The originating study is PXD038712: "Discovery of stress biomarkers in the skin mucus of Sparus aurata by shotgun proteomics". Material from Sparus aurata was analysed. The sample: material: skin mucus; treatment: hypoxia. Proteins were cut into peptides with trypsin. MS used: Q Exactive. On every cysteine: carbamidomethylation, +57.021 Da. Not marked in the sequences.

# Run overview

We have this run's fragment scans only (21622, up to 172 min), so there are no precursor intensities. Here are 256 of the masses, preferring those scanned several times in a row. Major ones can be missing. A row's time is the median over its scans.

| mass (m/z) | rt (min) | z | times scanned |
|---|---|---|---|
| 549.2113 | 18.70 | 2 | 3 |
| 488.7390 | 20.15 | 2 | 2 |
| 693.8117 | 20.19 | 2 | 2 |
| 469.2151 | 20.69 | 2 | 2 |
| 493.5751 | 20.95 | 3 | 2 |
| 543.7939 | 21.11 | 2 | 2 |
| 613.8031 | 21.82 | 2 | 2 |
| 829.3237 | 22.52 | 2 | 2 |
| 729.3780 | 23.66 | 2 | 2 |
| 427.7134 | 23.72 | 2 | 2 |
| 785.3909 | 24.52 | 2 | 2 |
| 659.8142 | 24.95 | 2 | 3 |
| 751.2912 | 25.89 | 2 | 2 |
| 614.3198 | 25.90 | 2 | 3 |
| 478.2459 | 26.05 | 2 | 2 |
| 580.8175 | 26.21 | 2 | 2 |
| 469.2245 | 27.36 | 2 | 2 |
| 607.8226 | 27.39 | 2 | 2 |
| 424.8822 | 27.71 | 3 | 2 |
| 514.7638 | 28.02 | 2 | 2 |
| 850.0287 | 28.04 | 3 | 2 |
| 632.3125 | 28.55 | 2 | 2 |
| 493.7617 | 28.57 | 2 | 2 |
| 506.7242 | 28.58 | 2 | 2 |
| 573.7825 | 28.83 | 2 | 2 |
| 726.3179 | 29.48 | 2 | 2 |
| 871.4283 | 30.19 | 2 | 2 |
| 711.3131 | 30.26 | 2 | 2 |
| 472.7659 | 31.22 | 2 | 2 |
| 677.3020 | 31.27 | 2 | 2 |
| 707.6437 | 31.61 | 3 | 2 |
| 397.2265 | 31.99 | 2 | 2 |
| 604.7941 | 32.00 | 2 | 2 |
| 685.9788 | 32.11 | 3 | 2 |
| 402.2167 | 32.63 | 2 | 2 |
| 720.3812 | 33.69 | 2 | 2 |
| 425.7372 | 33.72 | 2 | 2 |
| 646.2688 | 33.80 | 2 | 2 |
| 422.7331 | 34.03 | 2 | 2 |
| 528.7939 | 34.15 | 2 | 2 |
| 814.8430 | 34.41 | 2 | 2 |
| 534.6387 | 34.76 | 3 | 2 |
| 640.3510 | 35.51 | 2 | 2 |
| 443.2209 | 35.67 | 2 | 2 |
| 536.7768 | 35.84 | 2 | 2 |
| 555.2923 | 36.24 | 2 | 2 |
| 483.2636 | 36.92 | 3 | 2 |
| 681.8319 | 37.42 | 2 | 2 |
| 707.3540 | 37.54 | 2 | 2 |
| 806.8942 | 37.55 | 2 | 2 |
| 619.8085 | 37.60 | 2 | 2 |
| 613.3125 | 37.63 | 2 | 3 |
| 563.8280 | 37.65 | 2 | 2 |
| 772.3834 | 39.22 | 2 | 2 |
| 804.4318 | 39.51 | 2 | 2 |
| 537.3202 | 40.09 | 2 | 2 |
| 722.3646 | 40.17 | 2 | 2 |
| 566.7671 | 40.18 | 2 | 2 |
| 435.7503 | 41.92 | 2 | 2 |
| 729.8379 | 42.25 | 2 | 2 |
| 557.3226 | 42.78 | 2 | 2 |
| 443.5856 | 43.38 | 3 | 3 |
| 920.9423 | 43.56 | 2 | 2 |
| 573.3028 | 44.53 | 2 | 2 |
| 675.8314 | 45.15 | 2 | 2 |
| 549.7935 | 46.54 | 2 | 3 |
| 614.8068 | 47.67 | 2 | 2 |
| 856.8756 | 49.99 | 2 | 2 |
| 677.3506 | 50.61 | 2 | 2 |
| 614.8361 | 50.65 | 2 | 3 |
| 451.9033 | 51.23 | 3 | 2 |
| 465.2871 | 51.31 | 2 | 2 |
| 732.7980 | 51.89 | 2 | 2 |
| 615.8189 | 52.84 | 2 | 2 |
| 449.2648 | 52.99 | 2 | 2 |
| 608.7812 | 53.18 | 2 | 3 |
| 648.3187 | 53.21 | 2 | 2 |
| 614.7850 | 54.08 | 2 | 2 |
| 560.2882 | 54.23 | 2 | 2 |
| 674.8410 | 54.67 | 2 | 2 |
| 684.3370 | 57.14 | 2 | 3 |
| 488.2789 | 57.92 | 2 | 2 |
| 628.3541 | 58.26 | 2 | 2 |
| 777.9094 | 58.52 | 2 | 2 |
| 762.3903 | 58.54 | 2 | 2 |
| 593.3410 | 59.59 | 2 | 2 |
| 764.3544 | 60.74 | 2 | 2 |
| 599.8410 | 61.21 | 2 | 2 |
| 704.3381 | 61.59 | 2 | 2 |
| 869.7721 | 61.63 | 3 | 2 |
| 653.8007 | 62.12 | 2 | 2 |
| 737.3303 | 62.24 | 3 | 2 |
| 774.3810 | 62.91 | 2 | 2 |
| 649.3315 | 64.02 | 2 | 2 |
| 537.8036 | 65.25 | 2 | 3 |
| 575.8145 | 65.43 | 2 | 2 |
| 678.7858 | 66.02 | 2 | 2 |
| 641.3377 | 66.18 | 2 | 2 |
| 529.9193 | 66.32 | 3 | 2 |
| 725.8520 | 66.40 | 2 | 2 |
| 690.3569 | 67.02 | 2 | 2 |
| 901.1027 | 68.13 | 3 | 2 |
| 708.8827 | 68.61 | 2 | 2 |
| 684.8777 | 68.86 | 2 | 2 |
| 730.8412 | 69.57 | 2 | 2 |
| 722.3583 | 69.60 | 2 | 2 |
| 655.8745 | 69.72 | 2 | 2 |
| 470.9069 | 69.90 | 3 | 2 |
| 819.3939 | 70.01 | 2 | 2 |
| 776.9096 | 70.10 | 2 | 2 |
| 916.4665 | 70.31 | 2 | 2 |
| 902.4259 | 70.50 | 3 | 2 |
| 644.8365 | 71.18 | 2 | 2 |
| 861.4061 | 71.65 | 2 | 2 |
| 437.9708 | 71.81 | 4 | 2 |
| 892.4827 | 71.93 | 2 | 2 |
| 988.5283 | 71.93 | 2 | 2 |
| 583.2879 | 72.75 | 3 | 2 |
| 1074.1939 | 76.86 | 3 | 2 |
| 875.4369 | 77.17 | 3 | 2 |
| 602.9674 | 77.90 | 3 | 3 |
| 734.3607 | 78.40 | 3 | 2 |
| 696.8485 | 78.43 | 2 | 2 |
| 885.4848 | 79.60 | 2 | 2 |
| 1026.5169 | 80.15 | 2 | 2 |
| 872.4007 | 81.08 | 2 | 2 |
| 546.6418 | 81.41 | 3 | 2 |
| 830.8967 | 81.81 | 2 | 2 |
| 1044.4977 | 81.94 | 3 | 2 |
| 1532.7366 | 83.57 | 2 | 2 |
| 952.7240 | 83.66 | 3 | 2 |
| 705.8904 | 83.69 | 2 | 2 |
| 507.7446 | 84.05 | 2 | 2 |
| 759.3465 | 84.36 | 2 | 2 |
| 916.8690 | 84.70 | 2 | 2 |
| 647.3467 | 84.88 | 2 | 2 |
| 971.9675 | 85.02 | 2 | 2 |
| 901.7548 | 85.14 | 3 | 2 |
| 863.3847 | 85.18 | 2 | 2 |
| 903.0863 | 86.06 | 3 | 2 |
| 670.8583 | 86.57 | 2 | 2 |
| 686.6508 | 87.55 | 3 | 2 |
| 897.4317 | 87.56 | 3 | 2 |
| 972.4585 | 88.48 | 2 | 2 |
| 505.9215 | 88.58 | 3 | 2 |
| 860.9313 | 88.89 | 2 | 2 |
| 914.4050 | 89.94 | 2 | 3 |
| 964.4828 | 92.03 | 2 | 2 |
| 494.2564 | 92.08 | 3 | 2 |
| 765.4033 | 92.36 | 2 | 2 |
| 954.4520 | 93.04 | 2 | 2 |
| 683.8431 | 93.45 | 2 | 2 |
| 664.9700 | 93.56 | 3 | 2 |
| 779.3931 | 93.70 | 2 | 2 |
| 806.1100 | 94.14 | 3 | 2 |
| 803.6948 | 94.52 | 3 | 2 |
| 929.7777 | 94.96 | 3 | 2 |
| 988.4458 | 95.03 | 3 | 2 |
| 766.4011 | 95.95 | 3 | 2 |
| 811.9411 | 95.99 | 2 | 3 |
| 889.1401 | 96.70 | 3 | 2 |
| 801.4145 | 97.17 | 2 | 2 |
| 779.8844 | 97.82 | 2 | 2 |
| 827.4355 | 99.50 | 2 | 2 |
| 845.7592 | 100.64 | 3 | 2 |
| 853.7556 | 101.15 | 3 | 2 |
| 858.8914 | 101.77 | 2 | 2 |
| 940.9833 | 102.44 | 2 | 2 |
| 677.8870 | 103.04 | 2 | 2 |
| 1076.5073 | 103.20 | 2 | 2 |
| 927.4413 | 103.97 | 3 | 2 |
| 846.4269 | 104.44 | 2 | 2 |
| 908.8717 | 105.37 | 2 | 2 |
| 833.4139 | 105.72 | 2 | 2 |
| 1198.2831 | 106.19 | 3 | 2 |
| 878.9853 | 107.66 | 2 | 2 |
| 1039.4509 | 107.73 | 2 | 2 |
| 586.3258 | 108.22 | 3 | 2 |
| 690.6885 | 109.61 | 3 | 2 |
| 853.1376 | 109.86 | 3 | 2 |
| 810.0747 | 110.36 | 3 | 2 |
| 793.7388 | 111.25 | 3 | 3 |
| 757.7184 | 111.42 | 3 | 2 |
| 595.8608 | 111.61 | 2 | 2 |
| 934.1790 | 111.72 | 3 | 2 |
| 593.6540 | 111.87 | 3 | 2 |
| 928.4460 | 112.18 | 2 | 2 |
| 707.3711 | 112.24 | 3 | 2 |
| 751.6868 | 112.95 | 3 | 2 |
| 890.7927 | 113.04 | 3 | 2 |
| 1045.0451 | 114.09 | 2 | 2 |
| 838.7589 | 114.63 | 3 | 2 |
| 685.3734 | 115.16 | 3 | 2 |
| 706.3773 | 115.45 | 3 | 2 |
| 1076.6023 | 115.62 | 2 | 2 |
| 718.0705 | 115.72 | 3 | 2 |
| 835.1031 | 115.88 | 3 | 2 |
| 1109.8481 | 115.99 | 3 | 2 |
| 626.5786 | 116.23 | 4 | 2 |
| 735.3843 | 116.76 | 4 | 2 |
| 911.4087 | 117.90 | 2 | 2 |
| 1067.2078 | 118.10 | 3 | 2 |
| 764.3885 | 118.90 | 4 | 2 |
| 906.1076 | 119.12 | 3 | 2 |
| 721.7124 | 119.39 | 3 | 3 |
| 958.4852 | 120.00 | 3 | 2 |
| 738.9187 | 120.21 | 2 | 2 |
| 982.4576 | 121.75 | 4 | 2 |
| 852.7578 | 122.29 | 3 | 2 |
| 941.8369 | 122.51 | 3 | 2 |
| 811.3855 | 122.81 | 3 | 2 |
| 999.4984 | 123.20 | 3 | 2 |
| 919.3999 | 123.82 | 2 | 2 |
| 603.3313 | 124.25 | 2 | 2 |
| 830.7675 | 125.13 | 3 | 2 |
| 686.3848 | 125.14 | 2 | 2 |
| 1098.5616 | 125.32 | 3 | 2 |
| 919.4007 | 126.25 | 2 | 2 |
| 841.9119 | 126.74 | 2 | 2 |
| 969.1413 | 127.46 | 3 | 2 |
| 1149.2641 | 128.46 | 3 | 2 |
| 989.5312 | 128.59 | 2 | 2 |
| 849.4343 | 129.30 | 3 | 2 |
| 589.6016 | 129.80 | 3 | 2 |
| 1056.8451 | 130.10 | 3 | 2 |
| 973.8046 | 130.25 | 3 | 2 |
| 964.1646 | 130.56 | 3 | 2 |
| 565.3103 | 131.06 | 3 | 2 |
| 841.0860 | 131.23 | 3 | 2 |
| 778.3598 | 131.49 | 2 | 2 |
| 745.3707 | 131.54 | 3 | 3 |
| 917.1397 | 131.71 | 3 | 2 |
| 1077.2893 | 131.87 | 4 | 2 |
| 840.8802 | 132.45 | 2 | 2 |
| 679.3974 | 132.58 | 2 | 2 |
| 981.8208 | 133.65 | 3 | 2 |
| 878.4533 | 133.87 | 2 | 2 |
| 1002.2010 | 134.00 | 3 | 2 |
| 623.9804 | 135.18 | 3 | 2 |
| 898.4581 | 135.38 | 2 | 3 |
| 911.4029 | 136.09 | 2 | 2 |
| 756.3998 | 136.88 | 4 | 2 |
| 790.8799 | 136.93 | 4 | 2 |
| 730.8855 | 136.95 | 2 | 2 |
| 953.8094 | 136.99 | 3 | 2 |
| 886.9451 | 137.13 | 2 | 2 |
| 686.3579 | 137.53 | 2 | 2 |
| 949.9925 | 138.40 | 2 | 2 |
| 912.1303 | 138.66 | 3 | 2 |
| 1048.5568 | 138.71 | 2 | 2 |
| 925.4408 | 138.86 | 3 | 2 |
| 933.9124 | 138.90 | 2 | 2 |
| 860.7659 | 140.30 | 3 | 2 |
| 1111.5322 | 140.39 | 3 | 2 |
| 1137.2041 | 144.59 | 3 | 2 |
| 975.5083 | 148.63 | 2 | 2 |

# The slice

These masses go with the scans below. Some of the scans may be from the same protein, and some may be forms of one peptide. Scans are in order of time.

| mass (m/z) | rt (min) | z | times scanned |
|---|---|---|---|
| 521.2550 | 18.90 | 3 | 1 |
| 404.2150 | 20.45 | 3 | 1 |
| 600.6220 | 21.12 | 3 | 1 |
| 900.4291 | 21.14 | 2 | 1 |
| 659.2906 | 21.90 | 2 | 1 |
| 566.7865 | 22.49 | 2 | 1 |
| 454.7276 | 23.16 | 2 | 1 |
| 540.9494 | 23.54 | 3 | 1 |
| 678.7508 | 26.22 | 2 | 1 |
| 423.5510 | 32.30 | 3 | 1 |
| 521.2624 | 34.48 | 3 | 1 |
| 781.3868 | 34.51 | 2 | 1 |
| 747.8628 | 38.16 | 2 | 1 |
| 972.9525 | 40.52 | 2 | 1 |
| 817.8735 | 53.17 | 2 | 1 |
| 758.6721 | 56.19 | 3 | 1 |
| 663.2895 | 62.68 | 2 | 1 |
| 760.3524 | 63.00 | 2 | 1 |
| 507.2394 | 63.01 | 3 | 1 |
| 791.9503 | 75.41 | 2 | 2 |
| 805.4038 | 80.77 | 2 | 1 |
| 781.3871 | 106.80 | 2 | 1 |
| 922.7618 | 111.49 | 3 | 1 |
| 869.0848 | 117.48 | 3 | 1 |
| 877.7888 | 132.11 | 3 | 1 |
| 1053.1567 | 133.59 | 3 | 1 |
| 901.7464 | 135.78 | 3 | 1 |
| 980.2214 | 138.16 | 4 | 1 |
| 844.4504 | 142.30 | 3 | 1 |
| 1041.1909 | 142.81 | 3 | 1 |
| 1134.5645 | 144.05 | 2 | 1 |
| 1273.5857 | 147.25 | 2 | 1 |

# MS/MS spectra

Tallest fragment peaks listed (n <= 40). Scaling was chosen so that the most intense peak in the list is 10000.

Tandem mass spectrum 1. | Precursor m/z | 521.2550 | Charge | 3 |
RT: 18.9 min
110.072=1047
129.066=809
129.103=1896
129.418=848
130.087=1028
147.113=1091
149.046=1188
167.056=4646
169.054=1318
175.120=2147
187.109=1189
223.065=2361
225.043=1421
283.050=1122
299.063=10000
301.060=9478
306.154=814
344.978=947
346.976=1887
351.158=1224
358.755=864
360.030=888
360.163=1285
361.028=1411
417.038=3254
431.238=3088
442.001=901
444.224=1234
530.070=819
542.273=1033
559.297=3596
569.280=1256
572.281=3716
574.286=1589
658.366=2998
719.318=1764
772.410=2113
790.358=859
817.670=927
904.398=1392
Annotation: y1 +R (175.120); y4 +NAA (431.238); y5 +Q (559.297); y6 +V (658.366); y7 +N (772.410); b4 (444.224); b5 +Q (572.281); b6 +M(ox) (719.318); b6 2+ (360.163); b7 +A (790.358); b8 +N (904.398); y5-NH3 (542.273); b6-H2O 2+ (351.158)
Shortlist:
#1 SRAEQM(ox)ANVQNAAR (99%)

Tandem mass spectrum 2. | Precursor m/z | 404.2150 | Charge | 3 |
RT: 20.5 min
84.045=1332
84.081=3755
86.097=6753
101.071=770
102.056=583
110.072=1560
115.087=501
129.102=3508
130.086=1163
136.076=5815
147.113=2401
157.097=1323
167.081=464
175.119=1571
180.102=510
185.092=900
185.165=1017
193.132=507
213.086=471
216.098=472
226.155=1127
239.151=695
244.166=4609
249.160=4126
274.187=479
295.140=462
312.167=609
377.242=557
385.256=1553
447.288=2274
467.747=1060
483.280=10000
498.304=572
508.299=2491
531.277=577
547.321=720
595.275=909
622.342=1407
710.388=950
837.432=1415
Annotation: y1 +R (175.119); y2 +V (274.187); y4 +PH (508.299); y5 +N (622.342); y7 +SQ (837.432); y8 2+ +P (467.747); y8 3+ (312.167); a2 (249.160); immonium Q-NH3 (84.045); immonium L/I (86.097); immonium Q (101.071); immonium H (110.072); immonium Y (136.076)
Shortlist:
#1 YIPSQNPHVR (99%)

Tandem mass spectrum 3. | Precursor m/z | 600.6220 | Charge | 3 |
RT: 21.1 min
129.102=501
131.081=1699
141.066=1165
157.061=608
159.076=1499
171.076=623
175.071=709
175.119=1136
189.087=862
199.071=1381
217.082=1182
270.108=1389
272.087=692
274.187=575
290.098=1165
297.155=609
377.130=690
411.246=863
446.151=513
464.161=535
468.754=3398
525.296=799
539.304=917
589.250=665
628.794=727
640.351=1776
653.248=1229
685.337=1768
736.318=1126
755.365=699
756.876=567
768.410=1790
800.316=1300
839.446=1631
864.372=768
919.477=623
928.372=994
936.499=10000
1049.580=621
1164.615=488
Annotation: y1 +R (175.119); y2 +V (274.187); y3 +H (411.246); y4 +Q (539.304); y5 +T (640.351); y6 +Q (768.410); y7 +A (839.446); y8 +P (936.499); y8 2+ (468.754); y9 +L (1049.580); y9 2+ (525.296); y10 +D (1164.615); y14 2+ (756.876); b2 +AS (159.076); y8-NH3 (919.477); b2-H2O (141.066); b3-H2O (270.108); a2 (131.081); internal-SS-H2O (157.061); internal-SS (175.071); internal-SE-CO (189.087); internal-SE-H2O (199.071); internal-SE (217.082); internal-SSD-H2O (272.087); internal-SSD (290.098); internal-PAQ (297.155); internal-SSSD (377.130)
Shortlist:
#1 ASESSSSDLPAQTQHVR (99%)

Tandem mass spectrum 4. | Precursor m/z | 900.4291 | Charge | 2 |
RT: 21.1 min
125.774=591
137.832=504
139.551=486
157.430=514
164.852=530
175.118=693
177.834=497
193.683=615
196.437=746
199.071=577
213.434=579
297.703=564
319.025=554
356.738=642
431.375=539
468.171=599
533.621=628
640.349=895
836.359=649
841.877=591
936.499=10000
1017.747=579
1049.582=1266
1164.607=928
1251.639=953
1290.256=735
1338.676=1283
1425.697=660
Same neutral mass as scan 3, in a different charge state and at about the same time. The peaks in common include that scan's y1, y5, y8, y9 and y10.
Annotation: y1 +R (175.118); y5 (640.349); y8 +PAQ (936.499); y9 +L (1049.582); y10 +D (1164.607); y11 +S (1251.639); y12 +S (1338.676); y13 +S (1425.697)
Shortlist:
#1 ASESSSSDLPAQTQHVR (99%)

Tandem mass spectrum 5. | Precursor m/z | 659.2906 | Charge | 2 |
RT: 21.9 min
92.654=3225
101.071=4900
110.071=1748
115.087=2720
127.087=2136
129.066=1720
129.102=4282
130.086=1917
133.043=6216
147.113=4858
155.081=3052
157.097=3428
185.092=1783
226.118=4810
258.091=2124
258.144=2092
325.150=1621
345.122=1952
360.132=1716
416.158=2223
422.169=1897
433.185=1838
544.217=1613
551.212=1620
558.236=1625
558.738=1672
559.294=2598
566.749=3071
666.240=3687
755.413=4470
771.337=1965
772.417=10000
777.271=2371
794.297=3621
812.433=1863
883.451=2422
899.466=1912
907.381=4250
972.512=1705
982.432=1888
Annotation: y1 +K (147.113); y3 +CD (422.169); y4 +E (551.212); y5 +D (666.240); y6 +Q (794.297); y7 +L (907.381); y9 2+ +PQ (566.749); b2 +AG (129.066); y1-H2O (129.102); y1-NH3 (130.086); y6-NH3 (777.271); y9-NH3 2+ (558.236); a2 (101.071); immonium C(cam) (133.043); y9-NH3 2+ isotope (558.738)
Shortlist:
#1 AGGPQLQDECDK (99%)
Another precursor seems to contribute: SPCAQPTGELQK (2+), giving b2 (185.092); b3 (345.122); b4 (416.158); b5 (544.217); y7 (772.417)

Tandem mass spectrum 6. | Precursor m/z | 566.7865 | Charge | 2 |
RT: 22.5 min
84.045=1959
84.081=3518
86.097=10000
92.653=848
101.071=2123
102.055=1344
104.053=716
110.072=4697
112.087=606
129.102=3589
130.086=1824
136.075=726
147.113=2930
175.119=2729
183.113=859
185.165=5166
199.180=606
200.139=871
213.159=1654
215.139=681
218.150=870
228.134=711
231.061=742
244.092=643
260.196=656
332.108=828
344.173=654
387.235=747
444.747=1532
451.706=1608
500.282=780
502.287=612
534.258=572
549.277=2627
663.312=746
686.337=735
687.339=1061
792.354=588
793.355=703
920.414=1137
Annotation: y1 +K (147.113); y2 +L (260.196); y5 +NEC (663.312); y6 +E (792.354); y7 +Q (920.414); b2 +IV (213.159); y1-H2O (129.102); y1-NH3 (130.086); y7-H2O 2+ (451.706); a2 (185.165); internal-VQ-CO (200.139); internal-VQ (228.134); internal-EN (244.092); immonium E-H2O (84.045); immonium K-NH3 (84.081); immonium L/I (86.097); immonium Q (101.071); immonium E (102.055)
Shortlist:
#1 IVQENECLK (99%)

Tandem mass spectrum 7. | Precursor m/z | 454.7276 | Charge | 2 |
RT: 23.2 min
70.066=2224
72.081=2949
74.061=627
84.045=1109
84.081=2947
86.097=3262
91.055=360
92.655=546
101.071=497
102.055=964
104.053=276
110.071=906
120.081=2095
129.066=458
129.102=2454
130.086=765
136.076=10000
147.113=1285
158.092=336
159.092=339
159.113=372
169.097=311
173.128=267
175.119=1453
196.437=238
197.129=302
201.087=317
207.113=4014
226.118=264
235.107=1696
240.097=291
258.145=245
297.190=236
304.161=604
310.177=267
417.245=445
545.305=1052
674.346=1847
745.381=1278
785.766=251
Annotation: y1 +R (175.119); y2 +E (304.161); y3 +L (417.245); y4 +Q (545.305); y5 +E (674.346); y6 +A (745.381); b2 +YA (235.107); y1-NH3 (158.092); a2 (207.113); internal-AE (201.087); immonium E-H2O (84.045); immonium L/I (86.097); immonium Q (101.071); immonium E (102.055); immonium Y (136.076)
Shortlist:
#1 YAEQLER (99%)

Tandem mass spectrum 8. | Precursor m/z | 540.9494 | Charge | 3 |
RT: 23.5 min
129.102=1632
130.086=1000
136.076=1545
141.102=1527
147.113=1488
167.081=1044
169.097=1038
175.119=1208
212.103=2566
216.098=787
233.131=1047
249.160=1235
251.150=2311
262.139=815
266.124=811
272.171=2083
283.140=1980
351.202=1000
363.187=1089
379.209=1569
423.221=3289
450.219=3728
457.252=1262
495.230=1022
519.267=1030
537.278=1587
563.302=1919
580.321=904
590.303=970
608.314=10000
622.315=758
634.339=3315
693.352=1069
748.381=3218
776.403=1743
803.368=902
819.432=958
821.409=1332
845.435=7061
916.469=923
Annotation: y1 +K (147.113); y2 +D (262.139); y3 +T (363.187); y4 +S (450.219); y5 +L (563.302); y6 +A (634.339); y7 +N (748.381); y8 +P (845.435); y8 2+ (423.221); y9 +A (916.469); b2 +LH (251.150); b3 +Q (379.209); b5 +SA (537.278); b6 +A (608.314); b8 +PA (776.403); y1-H2O (129.102); y1-NH3 (130.086); b5-H2O (519.267); b6-H2O (590.303); a6 (580.321); internal-AP-CO (141.102); internal-AP (169.097); internal-PN (212.103); internal-QS (216.098); internal-HQ (266.124); internal-APN (283.140)
Shortlist:
#1 LHQSAAPAPNALSTDK (99%)

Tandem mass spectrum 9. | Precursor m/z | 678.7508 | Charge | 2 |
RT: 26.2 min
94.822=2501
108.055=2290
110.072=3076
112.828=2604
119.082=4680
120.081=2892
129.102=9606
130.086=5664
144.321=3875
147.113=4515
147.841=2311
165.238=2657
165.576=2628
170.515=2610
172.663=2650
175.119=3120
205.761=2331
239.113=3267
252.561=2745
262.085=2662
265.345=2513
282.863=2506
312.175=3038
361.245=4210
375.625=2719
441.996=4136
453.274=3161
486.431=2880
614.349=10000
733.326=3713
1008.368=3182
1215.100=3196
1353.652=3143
Annotation: y1 +R (175.119); y5 (733.326); y7 +CD (1008.368); b2 +TC (262.085)
Shortlist:
#1 TCSCDENEWR (90%)

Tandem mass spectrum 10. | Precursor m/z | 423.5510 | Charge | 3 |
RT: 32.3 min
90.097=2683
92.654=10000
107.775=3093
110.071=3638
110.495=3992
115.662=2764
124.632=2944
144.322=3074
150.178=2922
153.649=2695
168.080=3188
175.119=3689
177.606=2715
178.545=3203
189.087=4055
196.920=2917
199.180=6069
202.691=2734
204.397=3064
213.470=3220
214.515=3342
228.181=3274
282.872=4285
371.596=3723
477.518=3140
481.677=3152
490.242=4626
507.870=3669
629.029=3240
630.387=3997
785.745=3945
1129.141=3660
Annotation: none made
Shortlist: unidentified

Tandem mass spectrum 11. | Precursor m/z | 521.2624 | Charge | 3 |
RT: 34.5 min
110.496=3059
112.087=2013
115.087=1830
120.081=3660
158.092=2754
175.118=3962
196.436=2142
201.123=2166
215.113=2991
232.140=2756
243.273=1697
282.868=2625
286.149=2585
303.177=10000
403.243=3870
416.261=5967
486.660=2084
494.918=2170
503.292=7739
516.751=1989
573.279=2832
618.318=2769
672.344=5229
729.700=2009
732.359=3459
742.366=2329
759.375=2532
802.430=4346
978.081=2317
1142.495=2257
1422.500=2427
Annotation: y1 +R (175.118); y2 +G (232.140); y3 +A (303.177); y4 +L (416.261); y5 +S (503.292); y6 +D (618.318); y7 +N (732.359); b3 +VFR (403.243); b6 +PGD (672.344); b7 +S (759.375); y1-NH3 (158.092); y2-NH3 (215.113); y3-NH3 (286.149); y12-NH3 (1142.495); internal-SL (201.123); immonium R-NH3 (112.087); immonium F (120.081)
Shortlist:
#1 VFRPGDSANDSLAGR (99%)

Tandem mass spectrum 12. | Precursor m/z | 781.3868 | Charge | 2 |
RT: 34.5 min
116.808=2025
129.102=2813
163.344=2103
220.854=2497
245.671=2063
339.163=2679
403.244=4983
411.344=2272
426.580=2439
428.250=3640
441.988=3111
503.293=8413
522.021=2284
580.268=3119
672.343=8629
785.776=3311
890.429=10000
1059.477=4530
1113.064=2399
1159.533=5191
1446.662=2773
The same neutral mass as scan 11, at another charge and at about the same time. Recurring here: scan 11's b3, b6 and y5.
Annotation: y5 (503.293); y9 (890.429); y12 +PGD (1159.533); y12 2+ (580.268); b3 +VFR (403.244); b6 +PGD (672.343); b10 (1059.477)
Shortlist:
#1 VFRPGDSANDSLAGR (60%)
#2 another sequence or form (40%)

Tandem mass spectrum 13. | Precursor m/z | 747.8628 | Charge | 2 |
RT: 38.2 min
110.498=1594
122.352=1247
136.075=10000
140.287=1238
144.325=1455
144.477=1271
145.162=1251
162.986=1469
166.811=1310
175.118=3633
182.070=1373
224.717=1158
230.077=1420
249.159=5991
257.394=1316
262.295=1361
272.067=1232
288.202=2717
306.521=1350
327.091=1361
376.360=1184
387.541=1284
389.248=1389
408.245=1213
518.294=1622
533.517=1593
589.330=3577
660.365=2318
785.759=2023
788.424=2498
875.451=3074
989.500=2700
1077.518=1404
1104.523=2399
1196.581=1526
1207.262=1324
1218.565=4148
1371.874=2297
Annotation: y1 +R (175.118); y2 +I (288.202); y3 +T (389.248); y4 +E (518.294); y5 +A (589.330); y6 +A (660.365); y8 +QS (875.451); y9 +N (989.500); y10 +D (1104.523); y11 +N (1218.565); a2 (249.159); internal-ND (230.077); immonium Y (136.075)
Shortlist:
#1 YLNDNQSAAETIR (98%)

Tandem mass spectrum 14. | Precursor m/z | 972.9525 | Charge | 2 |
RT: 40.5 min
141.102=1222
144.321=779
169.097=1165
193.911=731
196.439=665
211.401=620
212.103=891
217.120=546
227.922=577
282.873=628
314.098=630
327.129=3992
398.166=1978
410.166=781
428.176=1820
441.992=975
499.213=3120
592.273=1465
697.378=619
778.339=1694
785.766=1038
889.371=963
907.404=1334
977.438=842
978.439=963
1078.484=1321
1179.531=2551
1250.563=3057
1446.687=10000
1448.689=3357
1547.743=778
Annotation: y5 (592.273); y7 +AD (778.339); y9 +AQ (977.438); y10 +T (1078.484); y11 +T (1179.531); y12 +A (1250.563); y14 +PV (1446.687); y15 +T (1547.743); b2 +AP (169.097); b4 +ND (398.166); b5 +T (499.213); y8-NH3 (889.371); a2 (141.102); internal-PN (212.103); internal-PND (327.129); internal-PNDT (428.176); y9 isotope (978.439)
Shortlist:
#1 APNDTPVATTAQADNMAEK (99%)

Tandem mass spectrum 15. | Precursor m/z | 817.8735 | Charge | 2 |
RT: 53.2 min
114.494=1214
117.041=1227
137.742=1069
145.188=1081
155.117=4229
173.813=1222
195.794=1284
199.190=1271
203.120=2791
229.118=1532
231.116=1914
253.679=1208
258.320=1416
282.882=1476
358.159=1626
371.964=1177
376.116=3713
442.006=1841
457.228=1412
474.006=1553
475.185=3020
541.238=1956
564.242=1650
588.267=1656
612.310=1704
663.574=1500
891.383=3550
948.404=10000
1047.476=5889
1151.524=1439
Annotation: y4 (564.242); y7 +PTE (891.383); y8 +G (948.404); y9 +V (1047.476); b2 +VM (231.116); b4 +ED (475.185); b5 +I (588.267); a2 (203.120); internal-DI (229.118); internal-EDI (358.159); internal-MED (376.116); internal-EDIV (457.228)
Shortlist:
#1 VMEDIVGPTECQEK (90%)

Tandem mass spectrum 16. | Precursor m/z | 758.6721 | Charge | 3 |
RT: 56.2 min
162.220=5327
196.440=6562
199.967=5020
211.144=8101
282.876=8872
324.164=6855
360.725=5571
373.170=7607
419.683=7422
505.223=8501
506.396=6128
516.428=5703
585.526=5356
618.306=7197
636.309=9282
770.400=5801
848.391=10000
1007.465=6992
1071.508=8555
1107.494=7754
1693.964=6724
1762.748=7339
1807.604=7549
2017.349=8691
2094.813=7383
Annotation: y4 (505.223); y5 +I (618.306); y7 +TE (848.391); y9 +CV (1107.494); b3 +VHS (324.164); b7 (636.309); b10 +LEE (1007.465); y3-NH3 (373.170)
Shortlist:
#1 VHSPSGALEECCVTEIDQDK (90%)

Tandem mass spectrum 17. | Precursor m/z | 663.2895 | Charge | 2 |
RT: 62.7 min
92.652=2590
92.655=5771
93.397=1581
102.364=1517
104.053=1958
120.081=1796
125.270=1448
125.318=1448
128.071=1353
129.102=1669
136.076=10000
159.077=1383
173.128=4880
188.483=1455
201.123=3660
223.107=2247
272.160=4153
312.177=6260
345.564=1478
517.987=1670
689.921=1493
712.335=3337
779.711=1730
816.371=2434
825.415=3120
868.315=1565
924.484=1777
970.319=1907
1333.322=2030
Annotation: y6 (816.371); b2 +AS (159.077); y1-H2O (129.102); immonium M (104.053); immonium Y (136.076)
Shortlist:
#1 ASYGMVDYYEK (60%)
#2 another sequence or form (40%)

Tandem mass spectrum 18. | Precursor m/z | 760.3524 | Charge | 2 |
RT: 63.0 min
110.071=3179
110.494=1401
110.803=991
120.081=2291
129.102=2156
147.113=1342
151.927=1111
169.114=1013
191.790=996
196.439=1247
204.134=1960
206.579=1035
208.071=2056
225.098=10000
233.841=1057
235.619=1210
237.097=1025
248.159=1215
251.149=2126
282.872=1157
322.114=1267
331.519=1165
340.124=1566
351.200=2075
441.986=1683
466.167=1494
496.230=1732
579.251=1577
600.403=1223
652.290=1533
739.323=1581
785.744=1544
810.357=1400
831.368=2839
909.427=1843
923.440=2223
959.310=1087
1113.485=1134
Annotation: y1 +K (147.113); y2 +G (204.134); y3 +F (351.200); y6 +ADD (652.290); y7 +S (739.323); y8 +A (810.357); y9 +L (923.440); b2 +SH (225.098); b3 +D (340.124); y1-H2O (129.102); b3-H2O (322.114); b5-H2O (466.167); b6-H2O (579.251); immonium H (110.071); immonium F (120.081)
Shortlist:
#1 SHDGSLLASADDFGK (99%)

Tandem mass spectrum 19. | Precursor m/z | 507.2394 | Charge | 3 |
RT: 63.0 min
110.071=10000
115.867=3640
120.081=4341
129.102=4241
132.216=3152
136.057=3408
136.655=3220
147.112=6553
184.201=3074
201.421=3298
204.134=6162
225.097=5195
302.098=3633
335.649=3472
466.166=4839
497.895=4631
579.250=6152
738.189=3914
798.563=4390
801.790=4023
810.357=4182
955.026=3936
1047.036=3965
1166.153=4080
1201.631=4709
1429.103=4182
The same neutral mass as scan 18, at another charge and at about the same time. Recurring here: that scan's b2, y1, y2 and y8.
Annotation: y1 +K (147.112); y2 +G (204.134); y8 (810.357); b2 +SH (225.097); y1-H2O (129.102); b5-H2O (466.166); b6-H2O (579.250); internal-ADD (302.098); immonium H (110.071); immonium F (120.081)
Shortlist:
#1 SHDGSLLASADDFGK (90%)

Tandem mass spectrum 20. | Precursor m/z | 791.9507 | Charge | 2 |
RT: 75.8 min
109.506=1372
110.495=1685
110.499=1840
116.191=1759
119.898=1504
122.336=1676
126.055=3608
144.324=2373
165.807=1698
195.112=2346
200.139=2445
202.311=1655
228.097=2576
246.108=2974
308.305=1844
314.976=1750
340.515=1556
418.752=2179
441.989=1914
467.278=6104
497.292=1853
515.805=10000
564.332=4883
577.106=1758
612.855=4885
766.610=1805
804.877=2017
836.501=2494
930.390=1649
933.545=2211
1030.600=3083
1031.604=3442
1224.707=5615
Annotation: y8 (836.501); y8 2+ (418.752); y9 +P (933.545); y9 2+ (467.278); y10 +P (1030.600); y10 2+ (515.805); y11 2+ +P (564.332); y12 +P (1224.707); y12 2+ (612.855); b3 +SSA (246.108); b3-H2O (228.097); internal-PP (195.112); y10 isotope (1031.604)
Shortlist:
#1 SSAIPPPPPPPSALVR (90%)

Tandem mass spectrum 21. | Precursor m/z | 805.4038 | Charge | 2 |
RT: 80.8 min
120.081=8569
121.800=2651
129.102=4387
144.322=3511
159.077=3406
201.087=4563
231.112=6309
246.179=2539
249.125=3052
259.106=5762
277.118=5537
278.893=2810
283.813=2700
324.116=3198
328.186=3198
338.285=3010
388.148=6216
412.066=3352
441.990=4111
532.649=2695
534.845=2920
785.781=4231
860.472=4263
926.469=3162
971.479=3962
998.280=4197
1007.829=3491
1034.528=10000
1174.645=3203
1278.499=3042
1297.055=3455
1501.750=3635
Annotation: y2 +VK (246.179); y8 (860.472); y10 +SS (1034.528); b2 +EF (277.118); y1-H2O (129.102); b2-H2O (259.106); b3-H2O (388.148); a2 (249.125); internal-VDL (328.186); immonium F (120.081)
Shortlist:
#1 EFEAVSSGTEVDLVK (90%)

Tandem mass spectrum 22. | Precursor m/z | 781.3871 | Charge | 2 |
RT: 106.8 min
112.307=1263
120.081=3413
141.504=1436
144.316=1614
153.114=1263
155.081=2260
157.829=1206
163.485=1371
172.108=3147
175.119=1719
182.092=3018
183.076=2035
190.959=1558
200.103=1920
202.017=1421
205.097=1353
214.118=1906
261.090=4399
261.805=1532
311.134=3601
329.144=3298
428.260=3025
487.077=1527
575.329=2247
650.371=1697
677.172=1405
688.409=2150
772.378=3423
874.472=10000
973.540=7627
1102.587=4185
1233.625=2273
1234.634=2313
Annotation: y1 +R (175.119); y4 +GPV (428.260); y5 +F (575.329); y6 +L (688.409); y8 +GE (874.472); y9 +V (973.540); y10 +E (1102.587); y11 +M (1233.625); b2 +QA (200.103); b3 +E (329.144); b2-H2O (182.092); b2-NH3 (183.076); b3-H2O (311.134); a2 (172.108); precursor-H2O 2+ (772.378); internal-GP (155.081); internal-FG (205.097); internal-EM (261.090); immonium F (120.081); y11 isotope (1234.634)
Shortlist:
#1 QAEMEVGELFGPVR (99%)

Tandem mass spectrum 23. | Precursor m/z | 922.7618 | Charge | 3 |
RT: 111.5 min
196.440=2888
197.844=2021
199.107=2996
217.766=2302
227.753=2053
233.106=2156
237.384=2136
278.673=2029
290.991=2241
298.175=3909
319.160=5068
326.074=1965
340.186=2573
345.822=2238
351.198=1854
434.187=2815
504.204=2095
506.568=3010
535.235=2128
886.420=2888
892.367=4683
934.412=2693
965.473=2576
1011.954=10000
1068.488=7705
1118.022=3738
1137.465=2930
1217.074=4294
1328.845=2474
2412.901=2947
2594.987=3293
Annotation: y3 +GDK (319.160); y4 +D (434.187); y5 +T (535.235); y8 +PME (892.367); y11 +GST (1137.465); y19 2+ (1011.954); y20 2+ +I (1068.488); y21 2+ +V (1118.022); y23 2+ +PT (1217.074); internal-PT (199.107); internal-PTV (298.175)
Shortlist:
#1 ADFPTVIGVTLDREDGSTPMETDGDK (90%)

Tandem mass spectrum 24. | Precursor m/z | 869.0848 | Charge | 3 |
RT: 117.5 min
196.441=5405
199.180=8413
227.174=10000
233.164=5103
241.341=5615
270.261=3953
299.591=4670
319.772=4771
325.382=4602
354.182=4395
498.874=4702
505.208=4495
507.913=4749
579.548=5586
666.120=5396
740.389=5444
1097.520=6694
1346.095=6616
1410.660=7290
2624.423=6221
Annotation: none made
Shortlist: unassigned

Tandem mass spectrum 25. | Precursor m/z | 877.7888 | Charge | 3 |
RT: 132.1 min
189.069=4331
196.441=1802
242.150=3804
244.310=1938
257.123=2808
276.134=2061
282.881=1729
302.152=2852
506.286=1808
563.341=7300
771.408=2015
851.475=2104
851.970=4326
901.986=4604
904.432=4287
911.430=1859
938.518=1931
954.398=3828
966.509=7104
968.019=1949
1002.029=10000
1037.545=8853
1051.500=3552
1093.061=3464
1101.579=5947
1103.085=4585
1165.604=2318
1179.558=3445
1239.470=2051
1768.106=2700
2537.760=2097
Annotation: y10 2+ (563.341); y15 2+ (851.475); y16 2+ +T (901.986); y17 2+ +E (966.509); y18 2+ +A (1002.029); y19 2+ +A (1037.545); y20 2+ +Q (1101.579); y21 2+ +Q (1165.604); b2 +GM (189.069); b3 +L (302.152); y20-NH3 2+ (1093.061); internal-LQ (242.150); internal-QQ (257.123)
Shortlist:
#1 GMLQQAAETGLYQDLRPALLGTER (90%)

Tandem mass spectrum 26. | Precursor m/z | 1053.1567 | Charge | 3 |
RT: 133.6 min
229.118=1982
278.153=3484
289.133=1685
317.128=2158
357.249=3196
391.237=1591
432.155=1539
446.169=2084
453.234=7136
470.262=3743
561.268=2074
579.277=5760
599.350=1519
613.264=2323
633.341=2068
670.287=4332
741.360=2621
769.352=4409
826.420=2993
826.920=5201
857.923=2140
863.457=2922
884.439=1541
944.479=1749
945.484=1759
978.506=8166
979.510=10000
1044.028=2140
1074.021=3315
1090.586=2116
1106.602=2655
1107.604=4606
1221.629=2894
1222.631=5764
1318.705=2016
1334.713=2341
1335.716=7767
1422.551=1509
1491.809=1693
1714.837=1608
Annotation: y3 +PIK (357.249); y6 +GGQ (599.350); y8 +TY (863.457); y10 +NI (1090.586); y19 2+ (1074.021); b12 (1422.551)
Shortlist:
#1 DGSCSVEYIPYEPGTYNLNITYGGQPIK + a sodium ion in place of a proton (+21.982 Da) (site open) (40%)
#2 another sequence or form (60%)

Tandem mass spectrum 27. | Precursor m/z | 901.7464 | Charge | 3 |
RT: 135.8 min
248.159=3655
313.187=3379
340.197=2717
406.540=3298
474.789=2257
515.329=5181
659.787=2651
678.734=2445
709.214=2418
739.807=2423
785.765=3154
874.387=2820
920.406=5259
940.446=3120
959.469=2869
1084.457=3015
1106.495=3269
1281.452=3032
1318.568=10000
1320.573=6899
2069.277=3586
Annotation: y2 +TK (248.159); y7 (920.406); y8 +W (1106.495); y10 +PD (1318.568); y10 2+ (659.787); y11 2+ +C (739.807); b4 (313.187); b10-H2O (940.446)
Shortlist:
#1 ALGALVDSCAPGLCPDWDQWDQTK (90%)

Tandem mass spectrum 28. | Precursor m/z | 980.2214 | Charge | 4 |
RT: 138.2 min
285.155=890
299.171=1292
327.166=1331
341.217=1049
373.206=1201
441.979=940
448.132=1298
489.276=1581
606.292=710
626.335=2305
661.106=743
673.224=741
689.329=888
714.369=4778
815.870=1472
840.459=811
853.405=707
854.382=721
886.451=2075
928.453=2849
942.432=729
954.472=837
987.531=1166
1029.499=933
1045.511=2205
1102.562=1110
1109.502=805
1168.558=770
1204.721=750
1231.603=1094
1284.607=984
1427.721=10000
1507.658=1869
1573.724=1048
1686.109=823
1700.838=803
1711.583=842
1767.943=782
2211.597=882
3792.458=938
Annotation: y5 (489.276); y6 +H (626.335); y8 +TI (840.459); y9 +F (987.531); y10 +D (1102.562); y11 +E (1231.603); y13 +PV (1427.721); y13 2+ (714.369); y16 +SSV (1700.838); y17 2+ +A (886.451); b4-H2O (448.132); internal-GQV (285.155); internal-QIG (299.171); internal-TGLT (373.206)
Shortlist:
#1 SMSCPSTGLTEENLNQIGQVASSVPVEDFTIHGGLSR (90%)

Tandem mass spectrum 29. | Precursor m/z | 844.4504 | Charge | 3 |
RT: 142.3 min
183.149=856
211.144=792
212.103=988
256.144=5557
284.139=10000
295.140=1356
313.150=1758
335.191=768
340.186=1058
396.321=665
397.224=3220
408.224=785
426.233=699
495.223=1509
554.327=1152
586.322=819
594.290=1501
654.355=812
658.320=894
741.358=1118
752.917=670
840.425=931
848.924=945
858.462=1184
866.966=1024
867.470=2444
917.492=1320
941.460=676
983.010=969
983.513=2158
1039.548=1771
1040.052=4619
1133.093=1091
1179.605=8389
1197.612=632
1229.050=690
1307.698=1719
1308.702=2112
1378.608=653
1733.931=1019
Annotation: y3 +STK (335.191); y4 +C (495.223); y5 +V (594.290); y6 +F (741.358); y7 +V (840.425); y10 +PIE (1179.605); y11 +K (1307.698); y11 2+ (654.355); y15 2+ (866.966); y16 2+ +T (917.492); y17 2+ +M (983.010); y18 2+ +I (1039.548); internal-TPN-H2O (295.140); internal-TPN (313.150); internal-PIE (340.186); internal-PWI (397.224); internal-PNTL (426.233); internal-PNTLK (554.327); internal-PIEVF (586.322); y17 2+ isotope (983.513); y11 isotope (1308.702)
Shortlist:
#1 VAPWIMTPNTLKPIEVFVCSTK (99%)

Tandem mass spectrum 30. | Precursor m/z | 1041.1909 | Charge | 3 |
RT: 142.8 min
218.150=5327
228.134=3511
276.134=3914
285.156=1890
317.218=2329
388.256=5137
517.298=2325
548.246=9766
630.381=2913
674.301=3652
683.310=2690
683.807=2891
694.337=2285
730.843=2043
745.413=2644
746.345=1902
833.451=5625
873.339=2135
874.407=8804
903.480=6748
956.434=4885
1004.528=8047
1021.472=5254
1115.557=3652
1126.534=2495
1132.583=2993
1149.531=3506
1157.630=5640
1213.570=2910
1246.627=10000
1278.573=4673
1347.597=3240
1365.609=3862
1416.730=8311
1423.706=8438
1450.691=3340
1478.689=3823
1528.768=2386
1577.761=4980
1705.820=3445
Annotation: y2 +AK (218.150); y3 +V (317.218); y4 +A (388.256); y5 +E (517.298); y6 +L (630.381); y7 +D (745.413); y9 +GT (903.480); y10 +T (1004.528); y11 +Q (1132.583); y12 +N (1246.627); y14 +GL (1416.730); b4 (548.246); b6 +PT (746.345); b7 +Q (874.407); b8 +F (1021.472); b9 +Q (1149.531); b10 +E (1278.573); b11 +S (1365.609); b11 2+ (683.310); b12 +I (1478.689); b13 +V (1577.761); b14 +Q (1705.820); y11-NH3 (1115.557); b11-H2O (1347.597); b11-H2O 2+ (674.301); b12-H2O 2+ (730.843); a12 (1450.691); internal-VQ (228.134); internal-QF (276.134); internal-VQG (285.156); b11 2+ isotope (683.807)
Shortlist:
#1 ERFDPTQFQESIVQGLNQTGTDLEAVAK (99%)

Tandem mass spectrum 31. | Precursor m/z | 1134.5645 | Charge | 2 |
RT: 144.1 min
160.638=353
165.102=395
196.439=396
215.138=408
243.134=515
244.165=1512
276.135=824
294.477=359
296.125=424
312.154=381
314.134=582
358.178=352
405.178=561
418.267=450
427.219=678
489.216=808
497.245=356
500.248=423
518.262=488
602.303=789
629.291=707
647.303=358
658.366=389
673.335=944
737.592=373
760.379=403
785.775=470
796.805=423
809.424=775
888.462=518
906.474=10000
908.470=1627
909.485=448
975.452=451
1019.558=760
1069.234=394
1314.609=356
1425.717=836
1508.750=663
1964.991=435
Annotation: y4 (418.267); y7 +PYM (809.424); y8 +P (906.474); y9 +I (1019.558); y13 (1508.750); b2 +EL (243.134); b4 +FQ (518.262); b5 +E (647.303); y8-H2O (888.462); b4-H2O (500.248); b5-H2O (629.291); a2 (215.138); internal-FQ (276.135); internal-PPY (358.178); internal-FQE (405.178); internal-PPYM (489.216); internal-PPYMI (602.303); internal-PPYMIA (673.335)
Shortlist:
#1 ELFQELSCEIIPPYMIASK (90%)

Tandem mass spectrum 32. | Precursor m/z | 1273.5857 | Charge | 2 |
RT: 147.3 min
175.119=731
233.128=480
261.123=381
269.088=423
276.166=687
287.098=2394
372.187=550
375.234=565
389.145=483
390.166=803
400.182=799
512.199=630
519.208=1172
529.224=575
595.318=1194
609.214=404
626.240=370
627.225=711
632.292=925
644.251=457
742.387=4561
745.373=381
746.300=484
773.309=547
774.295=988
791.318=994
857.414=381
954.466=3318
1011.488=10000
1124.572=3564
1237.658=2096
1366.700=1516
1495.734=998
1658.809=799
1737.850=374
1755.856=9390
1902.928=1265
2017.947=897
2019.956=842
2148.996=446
Annotation: y1 +R (175.119); y2 +T (276.166); y3 +V (375.234); y5 +GY (595.318); y6 +F (742.387); y7 +D (857.414); y8 +P (954.466); y9 +G (1011.488); y10 +L (1124.572); y11 +L (1237.658); y12 +E (1366.700); y13 +E (1495.734); y14 +Y (1658.809); y15 +P (1755.856); y16 +F (1902.928); y17 +D (2017.947); b3 +DGN (287.098); b4 +L (400.182); b5 +E (529.224); b6 +D (644.251); b7 +F (791.318); y15-H2O (1737.850); b3-H2O (269.088); b5-NH3 (512.199); b6-H2O (626.240); b6-NH3 (627.225); b7-H2O (773.309); b7-NH3 (774.295); a4 (372.187); internal-PY-CO (233.128); internal-PY (261.123); internal-PYE (390.166); internal-PYEE (519.208); internal-PYEEL (632.292); internal-PYEELL (745.373)
Shortlist:
#1 DGNLEDFPYEELLGPDFGYVTR (99%)

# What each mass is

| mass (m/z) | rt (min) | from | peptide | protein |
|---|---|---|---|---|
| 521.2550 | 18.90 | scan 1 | SRAEQM(ox)ANVQNAAR | TJP2 |
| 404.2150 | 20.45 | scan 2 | YIPSQNPHVR | ECPAS |
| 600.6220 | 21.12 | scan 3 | ASESSSSDLPAQTQHVR | Beta/gamma crystallin 'Greek key' domain-containing protein (A0A671WJC7) |
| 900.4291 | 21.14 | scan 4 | ASESSSSDLPAQTQHVR | Beta/gamma crystallin 'Greek key' domain-containing protein (A0A671WJC7) |
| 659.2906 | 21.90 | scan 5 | AGGPQLQDECDK | parp14rs1 |
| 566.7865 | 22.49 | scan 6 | IVQENECLK | FKBP15 |
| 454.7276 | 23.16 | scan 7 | YAEQLER | IFI35 |
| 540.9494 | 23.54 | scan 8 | LHQSAAPAPNALSTDK | flna |
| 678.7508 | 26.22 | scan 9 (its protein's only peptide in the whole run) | TCSCDENEWR | st14 (rests on one peptide) |
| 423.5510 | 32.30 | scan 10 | unknown | - |
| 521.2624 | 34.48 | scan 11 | VFRPGDSANDSLAGR | PADI1 |
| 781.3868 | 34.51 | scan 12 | VFRPGDSANDSLAGR (uncertain) | PADI1, if the peptide is right |
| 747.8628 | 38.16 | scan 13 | YLNDNQSAAETIR | parp14rs1 |
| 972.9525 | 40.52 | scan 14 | APNDTPVATTAQADNMAEK | Beta/gamma crystallin 'Greek key' domain-containing protein (A0A671WJC7) |
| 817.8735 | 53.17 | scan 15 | VMEDIVGPTECQEK | Globoside alpha-1,3-N-acetylgalactosaminyltransferase 1-like (A0A671YBV5) |
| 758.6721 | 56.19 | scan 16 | VHSPSGALEECCVTEIDQDK | flna |
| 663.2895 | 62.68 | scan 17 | ASYGMVDYYEK (uncertain) | a variant or close relative of RNA binding motif protein 4.3 (A0A671XUQ8), if the peptide is right |
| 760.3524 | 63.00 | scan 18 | SHDGSLLASADDFGK | EML2 |
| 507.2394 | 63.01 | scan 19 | SHDGSLLASADDFGK | EML2 |
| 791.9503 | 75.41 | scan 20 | SSAIPPPPPPPSALVR | a variant or close relative of RNA binding motif protein 4.3 (A0A671XUQ8) |
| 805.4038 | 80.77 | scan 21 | EFEAVSSGTEVDLVK | Complement component 5 (A0A671TKG8) |
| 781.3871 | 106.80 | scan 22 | QAEMEVGELFGPVR | EML2 |
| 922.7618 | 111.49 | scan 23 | ADFPTVIGVTLDREDGSTPMETDGDK | ACTL6A |
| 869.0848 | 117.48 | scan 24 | unknown | - |
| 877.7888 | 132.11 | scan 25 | GMLQQAAETGLYQDLRPALLGTER | Methyltransferase-like protein 27 (A0A671UQD7) |
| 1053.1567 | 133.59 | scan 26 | DGSCSVEYIPYEPGTYNLNITYGGQPIK plus a sodium ion in place of a proton (+21.982 Da), site not determined (only a guess) | flna, if the peptide is right |
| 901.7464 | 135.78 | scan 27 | ALGALVDSCAPGLCPDWDQWDQTK | flna |
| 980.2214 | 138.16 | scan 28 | SMSCPSTGLTEENLNQIGQVASSVPVEDFTIHGGLSR | OGDH |
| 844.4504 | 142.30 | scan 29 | VAPWIMTPNTLKPIEVFVCSTK | PADI1 |
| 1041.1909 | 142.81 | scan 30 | ERFDPTQFQESIVQGLNQTGTDLEAVAK | BZW1 |
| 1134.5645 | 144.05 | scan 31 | ELFQELSCEIIPPYMIASK | ACTL6A |
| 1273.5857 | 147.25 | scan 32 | DGNLEDFPYEELLGPDFGYVTR | PADI1 |

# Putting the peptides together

- Scans 3, 4 and 14: 2 peptides of Beta/gamma crystallin 'Greek key' domain-containing protein (A0A671WJC7). These scans cover residues 408-424 and 535-553 of its 1578 residues.
- Scans 5 and 13: 2 peptides of Poly [ADP-ribose] polymerase (parp14rs1, A0A671VZ19). These scans cover residues 319-331 and 823-834 of its 1783 residues.
- Scans 8, 16 and 27: 3 peptides of Filamin A (flna, A0A671TL89). These scans cover residues 8-23, 197-220 and 2285-2304 of its 2561 residues. Scan 26 may belong here too.
- Scans 11, 29 and 32: 3 peptides of protein-arginine deiminase (PADI1, A0A671YIK1). These scans cover residues 230-244, 321-342 and 401-422 of its 696 residues. Scan 12 may belong here too.
- Scans 18, 19 and 22: 2 peptides of EMAP like 2 (EML2, A0A671WED7). These scans cover residues 478-491 and 732-746 of its 799 residues.
- Scans 23 and 31: 2 peptides of Actin-like protein 6A (ACTL6A, A0A671Z003). These scans cover residues 35-60 and 208-226 of its 429 residues.